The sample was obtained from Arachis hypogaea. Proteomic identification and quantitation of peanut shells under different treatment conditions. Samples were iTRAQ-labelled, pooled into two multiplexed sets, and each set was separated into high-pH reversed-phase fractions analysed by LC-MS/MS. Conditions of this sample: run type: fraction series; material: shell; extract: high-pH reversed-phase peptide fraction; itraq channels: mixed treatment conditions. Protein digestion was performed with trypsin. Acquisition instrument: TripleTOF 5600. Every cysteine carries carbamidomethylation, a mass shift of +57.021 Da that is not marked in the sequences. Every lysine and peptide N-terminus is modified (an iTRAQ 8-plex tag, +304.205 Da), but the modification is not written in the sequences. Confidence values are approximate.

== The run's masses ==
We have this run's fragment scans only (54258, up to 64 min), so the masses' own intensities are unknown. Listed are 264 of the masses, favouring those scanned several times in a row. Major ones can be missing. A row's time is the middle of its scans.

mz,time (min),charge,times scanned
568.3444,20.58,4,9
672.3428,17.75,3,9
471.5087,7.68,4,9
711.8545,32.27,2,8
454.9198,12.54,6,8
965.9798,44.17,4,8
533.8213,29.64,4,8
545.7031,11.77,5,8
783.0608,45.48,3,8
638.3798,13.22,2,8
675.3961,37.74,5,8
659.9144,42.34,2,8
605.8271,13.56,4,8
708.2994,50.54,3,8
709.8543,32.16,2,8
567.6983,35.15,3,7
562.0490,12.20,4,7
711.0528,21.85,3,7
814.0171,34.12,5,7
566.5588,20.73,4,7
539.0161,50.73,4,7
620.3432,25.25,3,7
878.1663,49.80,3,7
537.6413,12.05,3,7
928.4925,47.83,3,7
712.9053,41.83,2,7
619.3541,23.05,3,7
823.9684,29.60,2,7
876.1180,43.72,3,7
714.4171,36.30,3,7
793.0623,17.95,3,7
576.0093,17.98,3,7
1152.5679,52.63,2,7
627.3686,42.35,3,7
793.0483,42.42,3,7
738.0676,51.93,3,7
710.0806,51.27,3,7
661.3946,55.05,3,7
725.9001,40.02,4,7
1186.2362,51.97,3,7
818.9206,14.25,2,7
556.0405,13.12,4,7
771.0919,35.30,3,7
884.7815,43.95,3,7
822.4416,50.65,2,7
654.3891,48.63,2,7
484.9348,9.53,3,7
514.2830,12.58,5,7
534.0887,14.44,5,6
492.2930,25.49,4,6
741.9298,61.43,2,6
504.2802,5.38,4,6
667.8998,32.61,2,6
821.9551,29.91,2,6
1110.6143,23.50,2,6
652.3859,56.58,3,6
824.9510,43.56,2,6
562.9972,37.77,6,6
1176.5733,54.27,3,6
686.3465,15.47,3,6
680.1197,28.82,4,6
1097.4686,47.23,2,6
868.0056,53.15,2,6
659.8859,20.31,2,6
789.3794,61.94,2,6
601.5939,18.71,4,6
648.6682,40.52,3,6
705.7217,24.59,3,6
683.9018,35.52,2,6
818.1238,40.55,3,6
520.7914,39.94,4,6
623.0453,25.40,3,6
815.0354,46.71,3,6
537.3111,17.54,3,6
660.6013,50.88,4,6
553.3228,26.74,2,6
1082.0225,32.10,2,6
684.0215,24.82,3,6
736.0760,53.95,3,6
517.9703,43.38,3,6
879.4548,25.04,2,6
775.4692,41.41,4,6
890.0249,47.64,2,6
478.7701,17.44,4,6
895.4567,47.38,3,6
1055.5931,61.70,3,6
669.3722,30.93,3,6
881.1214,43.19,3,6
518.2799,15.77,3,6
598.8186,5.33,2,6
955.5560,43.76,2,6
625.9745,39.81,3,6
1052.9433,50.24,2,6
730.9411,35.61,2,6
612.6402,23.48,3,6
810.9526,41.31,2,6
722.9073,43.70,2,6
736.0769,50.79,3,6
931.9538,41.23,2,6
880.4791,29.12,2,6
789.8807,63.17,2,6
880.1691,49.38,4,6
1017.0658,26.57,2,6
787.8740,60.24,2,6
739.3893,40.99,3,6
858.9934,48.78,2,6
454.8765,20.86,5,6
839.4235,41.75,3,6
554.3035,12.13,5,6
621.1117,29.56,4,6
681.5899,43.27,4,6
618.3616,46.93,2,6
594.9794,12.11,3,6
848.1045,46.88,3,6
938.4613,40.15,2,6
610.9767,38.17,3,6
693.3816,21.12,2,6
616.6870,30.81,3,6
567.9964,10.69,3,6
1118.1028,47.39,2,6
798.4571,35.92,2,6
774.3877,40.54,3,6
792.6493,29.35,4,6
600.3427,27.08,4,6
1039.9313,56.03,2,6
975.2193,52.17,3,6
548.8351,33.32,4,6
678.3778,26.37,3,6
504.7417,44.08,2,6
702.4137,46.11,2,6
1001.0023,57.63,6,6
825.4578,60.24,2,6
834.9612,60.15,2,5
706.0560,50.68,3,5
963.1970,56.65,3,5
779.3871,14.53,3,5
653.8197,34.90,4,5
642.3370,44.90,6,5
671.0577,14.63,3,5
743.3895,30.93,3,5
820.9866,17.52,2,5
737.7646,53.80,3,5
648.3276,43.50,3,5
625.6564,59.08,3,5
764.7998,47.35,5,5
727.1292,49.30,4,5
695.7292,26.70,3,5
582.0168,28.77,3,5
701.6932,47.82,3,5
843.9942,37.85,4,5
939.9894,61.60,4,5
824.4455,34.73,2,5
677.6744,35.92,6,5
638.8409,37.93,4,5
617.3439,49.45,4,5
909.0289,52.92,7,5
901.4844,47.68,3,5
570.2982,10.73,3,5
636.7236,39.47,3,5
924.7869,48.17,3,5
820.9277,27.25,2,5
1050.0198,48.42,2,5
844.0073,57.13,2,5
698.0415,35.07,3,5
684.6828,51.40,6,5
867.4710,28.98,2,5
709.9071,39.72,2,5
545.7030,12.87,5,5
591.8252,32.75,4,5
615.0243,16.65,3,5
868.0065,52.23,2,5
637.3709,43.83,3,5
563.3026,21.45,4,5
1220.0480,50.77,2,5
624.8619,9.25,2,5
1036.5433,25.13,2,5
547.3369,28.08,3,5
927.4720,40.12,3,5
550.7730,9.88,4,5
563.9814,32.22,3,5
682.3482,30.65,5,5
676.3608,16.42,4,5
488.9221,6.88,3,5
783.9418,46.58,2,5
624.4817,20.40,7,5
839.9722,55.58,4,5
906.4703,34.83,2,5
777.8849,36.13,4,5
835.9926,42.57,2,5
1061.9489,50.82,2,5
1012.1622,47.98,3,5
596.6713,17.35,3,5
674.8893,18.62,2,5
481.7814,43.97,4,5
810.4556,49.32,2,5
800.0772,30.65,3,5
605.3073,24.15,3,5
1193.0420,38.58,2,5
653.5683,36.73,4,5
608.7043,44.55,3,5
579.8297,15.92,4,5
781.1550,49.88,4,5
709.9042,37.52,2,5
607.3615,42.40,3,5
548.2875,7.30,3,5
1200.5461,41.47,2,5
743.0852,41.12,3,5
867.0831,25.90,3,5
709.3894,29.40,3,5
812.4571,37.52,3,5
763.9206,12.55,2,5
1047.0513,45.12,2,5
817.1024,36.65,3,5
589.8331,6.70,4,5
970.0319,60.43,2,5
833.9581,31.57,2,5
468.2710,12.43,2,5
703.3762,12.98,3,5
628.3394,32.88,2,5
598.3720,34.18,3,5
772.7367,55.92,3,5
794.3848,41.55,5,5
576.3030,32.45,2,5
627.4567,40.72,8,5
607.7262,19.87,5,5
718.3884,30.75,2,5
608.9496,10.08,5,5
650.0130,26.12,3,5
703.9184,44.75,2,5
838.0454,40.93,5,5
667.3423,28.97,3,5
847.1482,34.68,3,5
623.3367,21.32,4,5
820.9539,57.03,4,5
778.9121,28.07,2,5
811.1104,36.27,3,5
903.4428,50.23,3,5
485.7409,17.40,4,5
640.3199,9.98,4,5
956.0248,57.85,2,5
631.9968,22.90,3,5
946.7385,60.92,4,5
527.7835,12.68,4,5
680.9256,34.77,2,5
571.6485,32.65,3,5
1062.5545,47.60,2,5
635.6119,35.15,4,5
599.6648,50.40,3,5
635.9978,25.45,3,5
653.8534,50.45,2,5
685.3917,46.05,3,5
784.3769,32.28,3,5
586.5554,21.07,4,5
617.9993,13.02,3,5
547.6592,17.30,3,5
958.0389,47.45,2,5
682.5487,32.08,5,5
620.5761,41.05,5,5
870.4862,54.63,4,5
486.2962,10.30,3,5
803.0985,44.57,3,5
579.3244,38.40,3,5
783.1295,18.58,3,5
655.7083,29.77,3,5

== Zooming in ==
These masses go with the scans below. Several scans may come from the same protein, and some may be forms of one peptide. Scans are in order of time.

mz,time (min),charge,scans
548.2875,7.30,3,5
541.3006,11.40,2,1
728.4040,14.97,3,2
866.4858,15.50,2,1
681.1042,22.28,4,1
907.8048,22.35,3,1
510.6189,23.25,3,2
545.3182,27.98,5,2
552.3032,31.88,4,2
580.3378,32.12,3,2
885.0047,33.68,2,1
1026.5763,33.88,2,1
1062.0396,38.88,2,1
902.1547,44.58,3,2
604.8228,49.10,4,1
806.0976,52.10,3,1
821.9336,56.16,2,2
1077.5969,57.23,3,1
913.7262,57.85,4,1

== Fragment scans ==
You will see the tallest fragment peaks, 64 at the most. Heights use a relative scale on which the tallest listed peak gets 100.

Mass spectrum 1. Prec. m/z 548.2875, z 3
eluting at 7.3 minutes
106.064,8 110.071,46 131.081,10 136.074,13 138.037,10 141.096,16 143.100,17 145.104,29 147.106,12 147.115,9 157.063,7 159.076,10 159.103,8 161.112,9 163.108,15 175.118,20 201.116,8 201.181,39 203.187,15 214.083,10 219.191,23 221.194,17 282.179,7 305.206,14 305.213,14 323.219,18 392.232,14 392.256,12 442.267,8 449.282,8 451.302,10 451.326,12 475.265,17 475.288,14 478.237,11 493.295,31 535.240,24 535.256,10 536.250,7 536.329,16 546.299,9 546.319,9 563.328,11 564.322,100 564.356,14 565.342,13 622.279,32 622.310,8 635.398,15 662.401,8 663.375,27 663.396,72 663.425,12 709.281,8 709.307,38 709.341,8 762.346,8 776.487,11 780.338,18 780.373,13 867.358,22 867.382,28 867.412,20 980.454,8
Fragment matches: y1 (175.118), whole tag (305.213), b2-H2O (475.288), b2 (493.295), y5 (535.240), a3 (536.329), b3-H2O (546.319), b3 (564.322), y6 (622.279), a4 (635.398), b4 (663.396), y7 (709.307), y8-H2O (762.346), b5 (776.487), y8 (780.338), y9 (867.382), y10 (980.454)
Best hit: STAVISASSGSSER
Match confidence: 0.99

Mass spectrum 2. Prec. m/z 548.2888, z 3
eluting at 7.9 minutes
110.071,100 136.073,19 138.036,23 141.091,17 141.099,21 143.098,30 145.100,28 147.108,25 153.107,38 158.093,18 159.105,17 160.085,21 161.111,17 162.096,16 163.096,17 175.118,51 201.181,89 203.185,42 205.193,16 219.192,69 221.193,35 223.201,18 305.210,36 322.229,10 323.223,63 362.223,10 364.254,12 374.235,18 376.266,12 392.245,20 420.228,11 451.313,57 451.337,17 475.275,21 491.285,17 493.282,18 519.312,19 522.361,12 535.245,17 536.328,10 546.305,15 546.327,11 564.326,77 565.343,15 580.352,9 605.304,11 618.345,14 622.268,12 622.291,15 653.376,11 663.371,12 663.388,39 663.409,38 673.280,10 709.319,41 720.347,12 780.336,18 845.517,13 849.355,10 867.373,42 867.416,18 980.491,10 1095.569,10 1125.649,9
Same precursor as scan 1. The peaks in common include scan 1's b3, b4, y1, y5, y6, y7, y8 and y9.
Fragment matches: y1-NH3 (158.093), y1 (175.118), whole tag (305.210), a1 (364.254), b1 (392.245), b2-H2O (475.275), b2 (493.282), y5 (535.245), a3 (536.328), b3-H2O (546.327), b3 (564.326), y6 (622.268), b4 (663.388), y7 (709.319), y8 (780.336), b6-H2O (845.517), y9-H2O (849.355), y9 (867.373)
Best hit: STAVISASSGSSER
Match confidence: 0.99

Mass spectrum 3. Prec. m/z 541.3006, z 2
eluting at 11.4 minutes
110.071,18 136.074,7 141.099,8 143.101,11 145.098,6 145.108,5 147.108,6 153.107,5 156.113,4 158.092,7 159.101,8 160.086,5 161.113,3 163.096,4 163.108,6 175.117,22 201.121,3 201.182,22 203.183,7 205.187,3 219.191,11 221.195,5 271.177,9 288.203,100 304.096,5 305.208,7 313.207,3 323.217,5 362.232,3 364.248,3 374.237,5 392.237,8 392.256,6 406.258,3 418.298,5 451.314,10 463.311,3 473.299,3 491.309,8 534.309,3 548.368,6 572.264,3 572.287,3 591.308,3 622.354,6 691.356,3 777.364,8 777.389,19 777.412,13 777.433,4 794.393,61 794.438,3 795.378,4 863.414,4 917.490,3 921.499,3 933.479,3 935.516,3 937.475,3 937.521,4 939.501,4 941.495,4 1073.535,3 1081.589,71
Fragment matches: y1-NH3 (158.092), y1 (175.117), y2-NH3 (271.177), y2 (288.203), internal-MGD (304.096), whole tag (305.208), a1 (364.248), b1 (392.237), a2 (463.311), b2-H2O (473.299), b2 (491.309), b3 (622.354), b5 (794.393), precursor (1081.589)
Best hit: SVMGDIR
Match confidence: 0.45

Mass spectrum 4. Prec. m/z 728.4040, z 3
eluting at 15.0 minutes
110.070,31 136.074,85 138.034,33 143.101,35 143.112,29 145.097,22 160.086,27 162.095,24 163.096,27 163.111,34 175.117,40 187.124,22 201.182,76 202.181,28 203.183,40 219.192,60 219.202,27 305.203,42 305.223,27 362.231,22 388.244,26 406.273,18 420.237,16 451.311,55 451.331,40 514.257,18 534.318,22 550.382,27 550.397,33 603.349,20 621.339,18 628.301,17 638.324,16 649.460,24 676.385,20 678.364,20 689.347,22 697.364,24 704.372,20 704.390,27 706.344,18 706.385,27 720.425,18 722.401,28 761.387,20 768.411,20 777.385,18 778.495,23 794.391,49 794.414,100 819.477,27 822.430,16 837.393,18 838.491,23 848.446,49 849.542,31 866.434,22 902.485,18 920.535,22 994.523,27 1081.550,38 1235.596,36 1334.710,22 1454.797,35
Fragment matches: y1 (451.311), b2 (534.318), y2 (550.382), y3 (649.460), b4-NH3 (689.347), precursor-H2O+++ (722.401), y4 (778.495), y5 (849.542), b6-H2O (902.485), b10 (1235.596), b11 (1334.710)
Best hit: TQGDLTGSGNVAEVVK
Match confidence: 0.90

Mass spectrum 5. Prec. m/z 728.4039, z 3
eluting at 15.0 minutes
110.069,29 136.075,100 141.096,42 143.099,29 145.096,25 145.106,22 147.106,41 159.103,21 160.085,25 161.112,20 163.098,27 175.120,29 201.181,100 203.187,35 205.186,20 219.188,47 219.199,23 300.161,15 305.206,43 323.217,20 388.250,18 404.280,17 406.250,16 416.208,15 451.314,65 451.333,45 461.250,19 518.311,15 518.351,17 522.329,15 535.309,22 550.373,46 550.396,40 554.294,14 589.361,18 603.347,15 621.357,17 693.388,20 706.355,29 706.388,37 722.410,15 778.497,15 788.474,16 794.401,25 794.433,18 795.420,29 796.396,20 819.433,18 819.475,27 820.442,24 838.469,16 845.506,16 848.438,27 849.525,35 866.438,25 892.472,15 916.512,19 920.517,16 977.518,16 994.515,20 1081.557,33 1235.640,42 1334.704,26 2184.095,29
The same precursor as scan 4 and at about the same time. Shared peaks include that scan's b11, y1, y2, y4 and y5.
Fragment matches: y1 (451.314), y2 (550.396), b4 (706.355), precursor-H2O+++ (722.410), y4 (778.497), y5 (849.525), b6 (920.517), b7 (977.518), b10 (1235.640), b11 (1334.704)
Best hit: TQGDLTGSGNVAEVVK
Match confidence: 0.99

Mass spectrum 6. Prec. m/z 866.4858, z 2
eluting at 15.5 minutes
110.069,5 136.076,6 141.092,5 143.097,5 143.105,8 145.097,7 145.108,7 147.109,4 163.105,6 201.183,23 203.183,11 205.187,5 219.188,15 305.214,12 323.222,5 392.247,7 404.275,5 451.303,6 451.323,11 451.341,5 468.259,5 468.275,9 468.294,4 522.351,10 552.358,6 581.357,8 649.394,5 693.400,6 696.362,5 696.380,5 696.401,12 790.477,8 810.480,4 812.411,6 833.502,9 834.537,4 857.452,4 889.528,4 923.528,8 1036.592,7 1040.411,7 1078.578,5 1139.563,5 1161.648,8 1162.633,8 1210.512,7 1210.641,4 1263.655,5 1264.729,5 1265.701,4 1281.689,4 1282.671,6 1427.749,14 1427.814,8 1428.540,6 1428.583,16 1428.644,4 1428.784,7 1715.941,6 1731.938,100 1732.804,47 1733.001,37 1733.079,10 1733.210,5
Fragment matches: imm Y (136.076), whole tag (305.214), y1 (451.323), b1 (468.275), y2 (522.351), b2 (581.357), b3 (696.380), b5 (923.528), y7 (1036.592), b8 (1210.641), b9-H2O (1263.655), y9 (1264.729)
Best hit: YIDINSEAAK
Match confidence: 0.90

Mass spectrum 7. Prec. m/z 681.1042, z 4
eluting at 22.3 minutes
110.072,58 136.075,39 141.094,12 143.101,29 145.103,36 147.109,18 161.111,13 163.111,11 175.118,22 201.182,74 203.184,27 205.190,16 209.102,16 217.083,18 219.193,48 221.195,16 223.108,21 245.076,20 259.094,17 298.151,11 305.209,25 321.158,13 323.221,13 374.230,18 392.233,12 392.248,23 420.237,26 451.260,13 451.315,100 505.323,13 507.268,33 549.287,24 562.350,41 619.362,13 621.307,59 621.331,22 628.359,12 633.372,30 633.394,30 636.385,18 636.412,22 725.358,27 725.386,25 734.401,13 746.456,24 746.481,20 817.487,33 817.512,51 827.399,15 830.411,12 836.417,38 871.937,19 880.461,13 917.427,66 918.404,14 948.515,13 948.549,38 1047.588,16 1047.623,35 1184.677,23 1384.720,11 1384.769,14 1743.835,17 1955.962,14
Fragment matches: imm H (110.072), b1 (392.248), y1 (451.315), b2 (505.323), b3 (562.350), y3-NH3 (619.362), b10++ (628.359), b4 (633.394), b5 (746.481), b6 (817.512), b14-H2O++ (827.399), b14++ (836.417), b15++ (871.937), y5 (880.461), b7 (948.549), b8 (1047.623), b9 (1184.677), b11 (1384.769)
Best hit: SLGALAMVHAEN[Deamidated]GDAVDEGQK
Match confidence: 0.90

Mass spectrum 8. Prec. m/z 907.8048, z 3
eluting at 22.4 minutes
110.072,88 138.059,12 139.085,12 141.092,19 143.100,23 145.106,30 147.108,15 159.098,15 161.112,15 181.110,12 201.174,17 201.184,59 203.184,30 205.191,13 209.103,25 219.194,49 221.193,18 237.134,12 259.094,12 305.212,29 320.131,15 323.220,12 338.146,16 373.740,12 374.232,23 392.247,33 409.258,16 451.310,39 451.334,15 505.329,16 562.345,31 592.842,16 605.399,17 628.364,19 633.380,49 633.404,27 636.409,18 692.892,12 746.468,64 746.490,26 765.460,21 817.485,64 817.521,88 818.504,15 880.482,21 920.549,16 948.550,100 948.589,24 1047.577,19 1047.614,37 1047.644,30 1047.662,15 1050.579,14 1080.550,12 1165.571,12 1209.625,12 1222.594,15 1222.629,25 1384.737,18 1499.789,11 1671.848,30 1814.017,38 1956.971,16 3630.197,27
Same neutral mass as scan 7, in a different charge state and at about the same time. The peaks in common include that scan's b3, b4, b5, b6, b7, b8, b10++ and y1.
Fragment matches: imm H (110.072), internal-HA-CO (181.110), internal-HA (209.103), internal-VH (237.134), whole tag (305.212), internal-HAE (338.146), b1 (392.247), y1 (451.310), b2 (505.329), b3 (562.345), b9++ (592.842), a4 (605.399), b10++ (628.364), b4 (633.380), y3 (636.409), b11++ (692.892), b5 (746.468), b6 (817.521), y5 (880.482), b7 (948.550), b8 (1047.614), y7 (1050.579), y18++ (1080.550), y20++ (1165.571), y9 (1222.629), b11 (1384.737), b12 (1499.789), b14 (1671.848), b17 (1956.971)
Best hit: SLGALAMVHAEN[Deamidated]GDAVDEGQK
Match confidence: 0.99

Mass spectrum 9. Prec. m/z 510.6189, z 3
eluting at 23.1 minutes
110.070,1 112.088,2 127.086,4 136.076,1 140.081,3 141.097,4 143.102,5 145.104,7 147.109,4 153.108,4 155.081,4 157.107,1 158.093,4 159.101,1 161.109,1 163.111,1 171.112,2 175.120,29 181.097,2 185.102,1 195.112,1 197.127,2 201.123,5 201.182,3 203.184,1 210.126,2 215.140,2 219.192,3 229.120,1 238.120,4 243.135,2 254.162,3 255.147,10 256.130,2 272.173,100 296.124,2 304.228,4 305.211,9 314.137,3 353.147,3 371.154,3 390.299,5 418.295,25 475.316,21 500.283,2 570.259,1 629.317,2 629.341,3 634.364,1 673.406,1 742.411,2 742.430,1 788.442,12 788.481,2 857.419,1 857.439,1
Fragment matches: imm R-NH3 (112.088), internal-GP-CO (127.086), internal-GP (155.081), y1-H2O (157.107), y1-NH3 (158.093), y1 (175.120), internal-LE-CO (215.140), internal-GPT-H2O (238.120), internal-LE (243.135), y2-H2O (254.162), y2-NH3 (255.147), internal-GPT (256.130), y2 (272.173), internal-PTD-H2O (296.124), whole tag (305.211), internal-PTD (314.137), internal-GPTD (371.154), a1 (390.299), b1 (418.295), b2 (475.316), y4 (500.283), y5 (629.317), b4 (673.406), y6 (742.411), b5 (788.442), y7 (857.439)
Best hit: IGPTDLEIDPR
Match confidence: 0.99

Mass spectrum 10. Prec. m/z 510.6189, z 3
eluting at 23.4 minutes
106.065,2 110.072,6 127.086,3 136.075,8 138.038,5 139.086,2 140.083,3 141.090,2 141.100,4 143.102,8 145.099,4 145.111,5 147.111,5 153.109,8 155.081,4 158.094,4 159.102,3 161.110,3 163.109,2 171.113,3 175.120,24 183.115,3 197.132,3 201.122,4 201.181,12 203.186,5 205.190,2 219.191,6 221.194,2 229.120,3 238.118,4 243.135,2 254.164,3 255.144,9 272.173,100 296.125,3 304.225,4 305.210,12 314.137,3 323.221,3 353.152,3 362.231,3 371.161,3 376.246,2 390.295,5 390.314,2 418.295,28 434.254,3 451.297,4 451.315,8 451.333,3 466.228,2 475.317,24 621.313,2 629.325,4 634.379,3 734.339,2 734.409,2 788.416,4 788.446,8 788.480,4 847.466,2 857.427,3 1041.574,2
Same precursor as scan 9 and at about the same time. The peaks in common include that scan's b1, b2, b5, y1, y2, y5 and y7.
Fragment matches: internal-GP-CO (127.086), internal-GP (155.081), y1-NH3 (158.094), y1 (175.120), internal-DL-CO (201.122), internal-DL (229.120), internal-LE (243.135), y2-NH3 (255.144), y2 (272.173), internal-PTD-H2O (296.125), whole tag (305.210), internal-PTD (314.137), a1 (390.295), b1 (418.295), b2 (475.317), y5 (629.325), b5 (788.446), y7 (857.427)
Best hit: IGPTDLEIDPR
Match confidence: 0.99

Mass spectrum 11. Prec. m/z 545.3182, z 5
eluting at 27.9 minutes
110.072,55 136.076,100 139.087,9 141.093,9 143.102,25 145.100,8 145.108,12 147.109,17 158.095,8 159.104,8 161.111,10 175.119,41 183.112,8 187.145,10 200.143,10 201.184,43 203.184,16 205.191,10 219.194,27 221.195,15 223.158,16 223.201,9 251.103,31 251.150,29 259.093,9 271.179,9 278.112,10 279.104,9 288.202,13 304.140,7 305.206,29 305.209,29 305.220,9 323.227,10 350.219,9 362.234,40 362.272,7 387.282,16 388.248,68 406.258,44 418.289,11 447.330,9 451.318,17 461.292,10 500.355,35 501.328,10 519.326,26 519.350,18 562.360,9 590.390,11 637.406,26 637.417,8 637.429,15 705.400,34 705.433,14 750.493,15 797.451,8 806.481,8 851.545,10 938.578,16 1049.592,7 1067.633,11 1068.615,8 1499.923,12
Fragment matches: imm H (110.072), imm Y (136.076), y1-NH3 (158.095), y1 (175.119), y2-NH3 (271.179), y2 (288.202), internal-HLV (350.219), b1 (406.258), y4 (500.355), b2-H2O (501.328), b2 (519.350), b3 (590.390), y5 (637.417), b4 (705.400), y6 (750.493), y7 (851.545), y8 (938.578), y9-H2O (1049.592), y9 (1067.633), y10 (1499.923)
Best hit: TLADYNIQKESTLHLVLR
Match confidence: 0.99

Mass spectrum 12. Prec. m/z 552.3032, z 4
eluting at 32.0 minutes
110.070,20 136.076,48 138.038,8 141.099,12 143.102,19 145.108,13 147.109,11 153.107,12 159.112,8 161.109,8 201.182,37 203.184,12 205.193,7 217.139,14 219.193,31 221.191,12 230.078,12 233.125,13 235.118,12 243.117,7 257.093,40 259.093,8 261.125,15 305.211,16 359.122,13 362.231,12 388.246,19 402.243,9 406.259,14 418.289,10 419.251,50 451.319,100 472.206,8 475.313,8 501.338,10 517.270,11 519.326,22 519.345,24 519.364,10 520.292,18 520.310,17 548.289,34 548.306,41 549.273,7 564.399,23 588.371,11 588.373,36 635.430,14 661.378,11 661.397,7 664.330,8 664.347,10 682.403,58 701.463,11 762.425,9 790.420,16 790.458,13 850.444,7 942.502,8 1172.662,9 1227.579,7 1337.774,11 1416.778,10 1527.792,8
Fragment matches: imm H (110.070), whole tag (305.211), b1 (419.251), y1 (451.319), internal-INDE (472.206), a2 (520.310), b2 (548.306), y2 (588.373), b3 (661.378), y3 (701.463), a4 (762.425), b4 (790.420), y7 (1172.662), y9 (1416.778), y10-H2O (1527.792)
Best hit: NELEMINDEILHK
Match confidence: 0.99

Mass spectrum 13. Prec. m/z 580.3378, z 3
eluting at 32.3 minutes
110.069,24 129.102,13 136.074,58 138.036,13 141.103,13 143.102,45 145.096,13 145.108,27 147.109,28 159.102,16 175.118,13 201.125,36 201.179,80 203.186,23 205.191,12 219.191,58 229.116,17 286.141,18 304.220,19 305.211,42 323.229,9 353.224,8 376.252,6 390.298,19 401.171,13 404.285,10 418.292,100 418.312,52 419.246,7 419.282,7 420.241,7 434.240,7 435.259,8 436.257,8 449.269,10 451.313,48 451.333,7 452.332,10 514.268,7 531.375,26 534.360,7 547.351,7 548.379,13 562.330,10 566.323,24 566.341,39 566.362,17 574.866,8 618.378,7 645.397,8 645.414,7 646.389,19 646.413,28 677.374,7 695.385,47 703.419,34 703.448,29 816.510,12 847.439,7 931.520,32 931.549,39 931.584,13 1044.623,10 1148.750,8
Fragment matches: whole tag (305.211), a1 (390.298), b1 (418.292), y1 (451.313), b2 (531.375), y2 (566.341), b3 (646.413), y3-H2O (677.374), y3 (695.385), b4 (703.419), b5 (816.510), b6 (931.549), b7 (1044.623)
Best hit: IIN[Deamidated]GLDLEDK
Match confidence: 0.98

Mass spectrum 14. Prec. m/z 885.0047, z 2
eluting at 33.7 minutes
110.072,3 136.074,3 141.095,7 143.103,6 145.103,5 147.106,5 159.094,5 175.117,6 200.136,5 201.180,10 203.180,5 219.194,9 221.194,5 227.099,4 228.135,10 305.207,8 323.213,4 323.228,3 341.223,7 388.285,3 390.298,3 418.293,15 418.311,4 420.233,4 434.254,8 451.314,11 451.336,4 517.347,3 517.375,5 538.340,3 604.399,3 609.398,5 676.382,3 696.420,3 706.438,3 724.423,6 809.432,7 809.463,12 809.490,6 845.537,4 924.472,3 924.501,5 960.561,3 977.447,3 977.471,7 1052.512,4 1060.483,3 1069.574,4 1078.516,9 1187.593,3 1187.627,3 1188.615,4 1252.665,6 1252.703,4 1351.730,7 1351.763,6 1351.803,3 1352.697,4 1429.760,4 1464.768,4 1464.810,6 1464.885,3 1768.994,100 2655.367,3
Fragment matches: imm Y (136.074), y1 (175.117), a1 (390.298), b1 (418.293), b2 (517.375), b3 (604.399), y7 (809.463), b5 (845.537), y8 (924.472), b6 (960.561), y11 (1252.665), y12 (1351.730)
Best hit: IVSIQN[Deamidated]SYSLLAR
Match confidence: 0.99

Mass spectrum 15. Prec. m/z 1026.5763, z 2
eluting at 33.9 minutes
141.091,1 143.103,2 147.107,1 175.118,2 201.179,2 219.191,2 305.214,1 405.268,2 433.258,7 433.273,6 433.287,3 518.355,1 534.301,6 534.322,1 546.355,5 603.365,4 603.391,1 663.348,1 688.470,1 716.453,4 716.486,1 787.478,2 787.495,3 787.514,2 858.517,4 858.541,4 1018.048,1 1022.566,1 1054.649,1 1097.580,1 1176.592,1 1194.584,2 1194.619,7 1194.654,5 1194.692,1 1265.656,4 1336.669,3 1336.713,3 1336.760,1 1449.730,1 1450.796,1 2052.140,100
Fragment matches: y1 (175.118), whole tag (305.214), a1 (405.268), b1 (433.273), a2 (518.355), y4 (534.301), b2 (546.355), b3 (603.365), y5 (663.348), b4 (716.453), b5 (787.495), b6 (858.541), precursor-NH3++ (1018.048), b8 (1054.649), y9 (1097.580), y10-H2O (1176.592), y10 (1194.619), y11 (1265.656), y12 (1336.669), precursor (2052.140)
Best hit: QLGLAAPVFSTEPVYR
Match confidence: 0.99

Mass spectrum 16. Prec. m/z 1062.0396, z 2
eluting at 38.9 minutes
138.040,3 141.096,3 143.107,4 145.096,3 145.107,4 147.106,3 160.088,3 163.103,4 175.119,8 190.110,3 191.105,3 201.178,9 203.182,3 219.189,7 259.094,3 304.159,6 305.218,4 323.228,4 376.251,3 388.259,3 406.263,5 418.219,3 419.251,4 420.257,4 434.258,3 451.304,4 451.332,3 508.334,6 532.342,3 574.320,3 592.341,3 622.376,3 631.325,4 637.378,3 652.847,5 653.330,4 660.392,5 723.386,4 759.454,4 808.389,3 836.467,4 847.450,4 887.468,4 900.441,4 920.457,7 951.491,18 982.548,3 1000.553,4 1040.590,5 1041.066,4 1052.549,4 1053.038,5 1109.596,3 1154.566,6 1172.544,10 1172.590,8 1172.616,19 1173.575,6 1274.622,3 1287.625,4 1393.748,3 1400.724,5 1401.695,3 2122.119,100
Fragment matches: y1 (175.119), y2 (304.159), b1 (406.263), b2-H2O (574.320), b2 (592.341), b3 (723.386), b4 (836.467), b5 (951.491), precursor-H2O++ (1053.038), y10-H2O (1154.566), y10 (1172.590), y11 (1287.625)
Best hit: TWMLDPSEVEVVEER
Match confidence: 0.99

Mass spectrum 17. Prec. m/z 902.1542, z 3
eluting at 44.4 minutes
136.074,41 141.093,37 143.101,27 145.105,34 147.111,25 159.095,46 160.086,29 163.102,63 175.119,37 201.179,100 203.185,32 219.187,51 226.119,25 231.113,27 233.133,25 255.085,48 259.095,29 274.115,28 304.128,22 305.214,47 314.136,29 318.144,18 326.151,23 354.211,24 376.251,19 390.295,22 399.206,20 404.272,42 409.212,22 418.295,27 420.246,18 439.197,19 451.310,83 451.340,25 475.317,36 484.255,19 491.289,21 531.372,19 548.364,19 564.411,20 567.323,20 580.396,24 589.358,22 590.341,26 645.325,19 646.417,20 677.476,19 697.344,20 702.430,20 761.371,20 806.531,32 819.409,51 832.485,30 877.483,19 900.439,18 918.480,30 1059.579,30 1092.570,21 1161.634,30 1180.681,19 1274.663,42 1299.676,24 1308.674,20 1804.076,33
Fragment matches: y1 (175.119), whole tag (305.214), a1 (390.295), b1 (418.295), b2 (531.372), b3 (646.417), y7 (819.409), b6 (877.483), y8 (918.480), b8 (1092.570), y12 (1299.676)
Best hit: ILDSSGSQLSLPQGVVPSEMISR
Match confidence: 0.90

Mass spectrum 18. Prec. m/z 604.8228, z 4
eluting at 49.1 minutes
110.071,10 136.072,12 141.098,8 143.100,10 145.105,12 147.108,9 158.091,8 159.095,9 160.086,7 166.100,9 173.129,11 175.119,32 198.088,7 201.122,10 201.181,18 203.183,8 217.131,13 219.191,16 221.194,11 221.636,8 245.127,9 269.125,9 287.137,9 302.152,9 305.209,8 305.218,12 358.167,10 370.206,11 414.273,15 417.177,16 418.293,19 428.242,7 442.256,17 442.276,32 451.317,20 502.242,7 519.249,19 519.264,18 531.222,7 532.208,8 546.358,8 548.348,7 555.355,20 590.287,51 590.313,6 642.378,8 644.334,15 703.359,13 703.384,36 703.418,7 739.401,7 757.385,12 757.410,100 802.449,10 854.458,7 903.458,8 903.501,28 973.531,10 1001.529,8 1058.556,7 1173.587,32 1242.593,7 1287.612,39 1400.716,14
Fragment matches: imm H (110.071), y1-NH3 (158.091), internal-LS-CO (173.129), y1 (175.119), internal-LS (201.122), b1++ (221.636), internal-PF (245.127), y2-NH3 (287.137), internal-PFG (302.152), y3-NH3 (358.167), b4-H2O++ (370.206), a1 (414.273), internal-DPFG (417.177), b1 (442.276), y5 (519.249), internal-PFGN[Deamidated]N (531.222), b2 (555.355), y6 (590.287), b3 (642.378), y7 (703.384), b4-H2O (739.401), b4 (757.410), y8 (802.449), b5 (854.458), y9 (903.501), b6 (1001.529), b7 (1058.556), b8 (1173.587), b9 (1287.612), b10 (1400.716)
Best hit: HLSDPFGN[Deamidated]NLLTVIAGSAER
Match confidence: 0.70
Other contenders: HLSDPFGNN[Deamidated]LLTVIAGSAER (prob. 0.25)

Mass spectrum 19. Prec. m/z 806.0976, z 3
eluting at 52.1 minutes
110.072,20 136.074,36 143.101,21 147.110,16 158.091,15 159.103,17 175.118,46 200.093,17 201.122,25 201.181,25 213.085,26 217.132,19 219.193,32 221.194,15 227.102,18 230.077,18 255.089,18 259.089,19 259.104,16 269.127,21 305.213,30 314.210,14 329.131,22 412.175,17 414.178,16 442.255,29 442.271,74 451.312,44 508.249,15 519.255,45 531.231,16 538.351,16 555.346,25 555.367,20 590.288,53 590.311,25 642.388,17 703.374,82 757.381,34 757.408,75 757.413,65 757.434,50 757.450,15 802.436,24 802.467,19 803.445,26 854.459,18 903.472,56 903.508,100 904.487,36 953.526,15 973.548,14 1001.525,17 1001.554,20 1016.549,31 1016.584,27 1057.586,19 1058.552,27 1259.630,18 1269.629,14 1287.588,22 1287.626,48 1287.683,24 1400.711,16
Fragment matches: imm H (110.072), y1-NH3 (158.091), y1 (175.118), internal-LS (201.122), internal-DP (213.085), internal-NN[Deamidated] (230.077), whole tag (305.213), internal-LTV (314.210), b1 (442.271), y5 (519.255), b2 (555.346), y6 (590.288), b3 (642.388), y7 (703.374), b11++ (757.408), b4 (757.413), y8 (802.436), b5 (854.459), y9 (903.472), b6 (1001.525), y10 (1016.584), b7 (1058.552), a9 (1259.630), b9-H2O (1269.629), b9 (1287.626), b10 (1400.711)
Best hit: HLSDPFGNN[Deamidated]LLTVIAGSAER
Match confidence: 0.65
Other contenders: HLSDPFGN[Deamidated]NLLTVIAGSAER (prob. 0.35)

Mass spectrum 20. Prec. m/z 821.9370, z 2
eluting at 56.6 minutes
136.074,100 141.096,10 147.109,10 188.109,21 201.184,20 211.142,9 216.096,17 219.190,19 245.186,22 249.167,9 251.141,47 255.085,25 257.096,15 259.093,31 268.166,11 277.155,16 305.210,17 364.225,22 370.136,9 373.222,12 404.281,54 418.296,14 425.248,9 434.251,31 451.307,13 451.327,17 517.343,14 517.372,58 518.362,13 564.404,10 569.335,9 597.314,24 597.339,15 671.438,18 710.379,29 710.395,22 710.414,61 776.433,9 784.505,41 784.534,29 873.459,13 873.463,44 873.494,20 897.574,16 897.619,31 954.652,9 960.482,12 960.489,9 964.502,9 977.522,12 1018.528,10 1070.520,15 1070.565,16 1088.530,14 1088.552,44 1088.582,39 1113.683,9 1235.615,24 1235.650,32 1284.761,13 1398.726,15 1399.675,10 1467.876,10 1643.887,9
Fragment matches: imm Y (136.074), y2 (245.186), whole tag (305.210), b1 (434.251), b2 (597.314), b3 (710.395), b4 (873.463), b5 (960.489), b6-H2O (1070.520), b6 (1088.552), b7 (1235.615)
Best hit: EYLYSQFYLL
Match confidence: 0.99

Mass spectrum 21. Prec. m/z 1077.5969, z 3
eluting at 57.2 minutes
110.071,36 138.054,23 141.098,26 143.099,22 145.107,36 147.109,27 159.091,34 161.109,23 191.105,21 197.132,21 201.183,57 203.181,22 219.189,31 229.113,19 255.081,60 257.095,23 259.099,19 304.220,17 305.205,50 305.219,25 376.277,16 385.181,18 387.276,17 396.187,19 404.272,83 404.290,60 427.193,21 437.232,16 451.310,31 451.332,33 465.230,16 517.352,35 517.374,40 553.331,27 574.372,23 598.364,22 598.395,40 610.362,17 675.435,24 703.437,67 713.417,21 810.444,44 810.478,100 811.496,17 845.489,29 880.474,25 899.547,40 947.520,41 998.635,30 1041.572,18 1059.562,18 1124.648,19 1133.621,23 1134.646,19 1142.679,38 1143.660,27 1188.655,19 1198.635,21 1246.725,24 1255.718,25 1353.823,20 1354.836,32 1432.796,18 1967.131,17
Fragment matches: imm H (110.071), imm W (159.091), b1 (404.290), internal-LWH (437.232), y1 (451.310), b2 (517.374), y2 (598.395), b4 (703.437), y3 (713.417), y4 (810.478), b6 (899.547), y5 (947.520), b7 (998.635), b9-H2O (1124.648), y6 (1133.621), b9 (1142.679), y7 (1246.725), b11 (1354.836), y8 (1432.796), b16-H2O (1967.131)
Best hit: VIGEPVVSGLVLDESWLWHPDFK
Match confidence: 0.99

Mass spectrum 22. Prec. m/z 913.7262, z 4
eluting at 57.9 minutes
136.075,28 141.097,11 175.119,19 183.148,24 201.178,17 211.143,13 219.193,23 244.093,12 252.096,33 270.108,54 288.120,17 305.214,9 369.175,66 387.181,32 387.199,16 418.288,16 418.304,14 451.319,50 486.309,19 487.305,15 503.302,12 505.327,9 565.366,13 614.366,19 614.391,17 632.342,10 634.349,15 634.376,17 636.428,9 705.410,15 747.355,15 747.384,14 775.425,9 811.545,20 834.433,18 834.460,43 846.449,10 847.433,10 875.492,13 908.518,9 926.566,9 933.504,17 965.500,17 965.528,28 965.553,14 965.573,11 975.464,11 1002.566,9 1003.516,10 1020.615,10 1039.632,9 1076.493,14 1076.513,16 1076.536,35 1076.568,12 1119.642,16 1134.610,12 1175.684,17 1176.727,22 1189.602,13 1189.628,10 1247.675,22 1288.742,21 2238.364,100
Fragment matches: imm Y (136.075), whole tag (305.214), b1 (418.304), y1 (451.319), b2 (565.366), y2 (614.391), b4-H2O (705.410), b5-NH3 (834.460), y4 (875.492), b6 (908.518), b7 (965.528), b9 (1175.684), b10 (1288.742)
Best hit: LFASQGGPIILSQIENEYGYYENFYK
Match confidence: 0.90

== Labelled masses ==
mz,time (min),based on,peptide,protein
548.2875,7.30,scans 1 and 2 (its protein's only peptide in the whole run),STAVISASSGSSER,Uncharacterized protein (A0A444ZG16) (rests on one peptide)
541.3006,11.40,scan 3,SVMGDIR (only a guess),"Pyridoxal 5'-phosphate synthase-like subunit PDX1 (A0A444XCB7), if the peptide is right"
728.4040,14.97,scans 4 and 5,TQGDLTGSGNVAEVVK,Pyridoxal 5'-phosphate synthase-like subunit PDX1 (A0A444XCB7)
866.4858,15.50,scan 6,YIDINSEAAK,NADP-dependent oxidoreductase domain-containing protein (A0A445AGM3)
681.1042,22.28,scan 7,SLGALAMVHAEN[Deamidated]GDAVDEGQK,dihydropyrimidinase (A0A445C471)
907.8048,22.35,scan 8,SLGALAMVHAEN[Deamidated]GDAVDEGQK,dihydropyrimidinase (A0A445C471)
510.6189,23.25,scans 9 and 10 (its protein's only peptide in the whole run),IGPTDLEIDPR,Subtilisin-like protease SBT1.4 (A0A444XH30) (rests on one peptide)
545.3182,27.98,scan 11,TLADYNIQKESTLHLVLR,Polyubiquitin (A0A445A4C5)
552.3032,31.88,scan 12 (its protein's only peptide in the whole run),NELEMINDEILHK,Aspartate/glutamate/uridylate kinase domain-containing protein (A0A444Z5K9) (rests on one peptide)
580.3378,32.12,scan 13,IIN[Deamidated]GLDLEDK,"Chlorophyll a-b binding protein, chloroplastic (A0A444YY35)"
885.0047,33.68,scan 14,IVSIQN[Deamidated]SYSLLAR,NADP-dependent oxidoreductase domain-containing protein (A0A445AGM3)
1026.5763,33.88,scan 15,QLGLAAPVFSTEPVYR,Cleavage and polyadenylation specificity factor subunit 2 (A0A445CZ66)
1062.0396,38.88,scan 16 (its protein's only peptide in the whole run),TWMLDPSEVEVVEER,RING-type E3 ubiquitin transferase (A0A445B1C0) (rests on one peptide)
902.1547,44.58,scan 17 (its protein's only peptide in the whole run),ILDSSGSQLSLPQGVVPSEMISR,Mediator of RNA polymerase II transcription subunit 14 (A0A445CNY4) (rests on one peptide)
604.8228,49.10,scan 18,HLSDPFGN[Deamidated]NLLTVIAGSAER (site uncertain),"Chlorophyll a-b binding protein, chloroplastic (A0A444YY35)"
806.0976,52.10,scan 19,HLSDPFGNN[Deamidated]LLTVIAGSAER (site uncertain),"Chlorophyll a-b binding protein, chloroplastic (A0A444YY35)"
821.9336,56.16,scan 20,EYLYSQFYLL,Cleavage and polyadenylation specificity factor subunit 2 (A0A445CZ66)
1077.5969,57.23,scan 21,VIGEPVVSGLVLDESWLWHPDFK,dihydropyrimidinase (A0A445C471)
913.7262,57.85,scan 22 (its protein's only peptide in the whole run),LFASQGGPIILSQIENEYGYYENFYK,Beta-galactosidase (A0A444XXM2) (rests on one peptide)

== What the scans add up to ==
- Scans 6 and 14: 2 peptides of NADP-dependent oxidoreductase domain-containing protein (Ahy_B02g059389, A0A445AGM3). These scans cover residues 259-271 and 306-315 of its 414 residues.
- Scans 7, 8 and 21: 2 peptides of dihydropyrimidinase (Ahy_A07g031496, A0A445C471). These scans cover residues 224-244 and 308-330 of its 536 residues.
- Scans 13, 18 and 19: 2 peptides of Chlorophyll a-b binding protein, chloroplastic (Ahy_B05g074170, A0A444YY35). These scans cover residues 231-240 and 298-317 of its 321 residues.
- Scans 15 and 20: 2 peptides of Cleavage and polyadenylation specificity factor subunit 2 (Ahy_A05g021957, A0A445CZ66). These scans cover residues 77-92 and 724-733 of its 733 residues.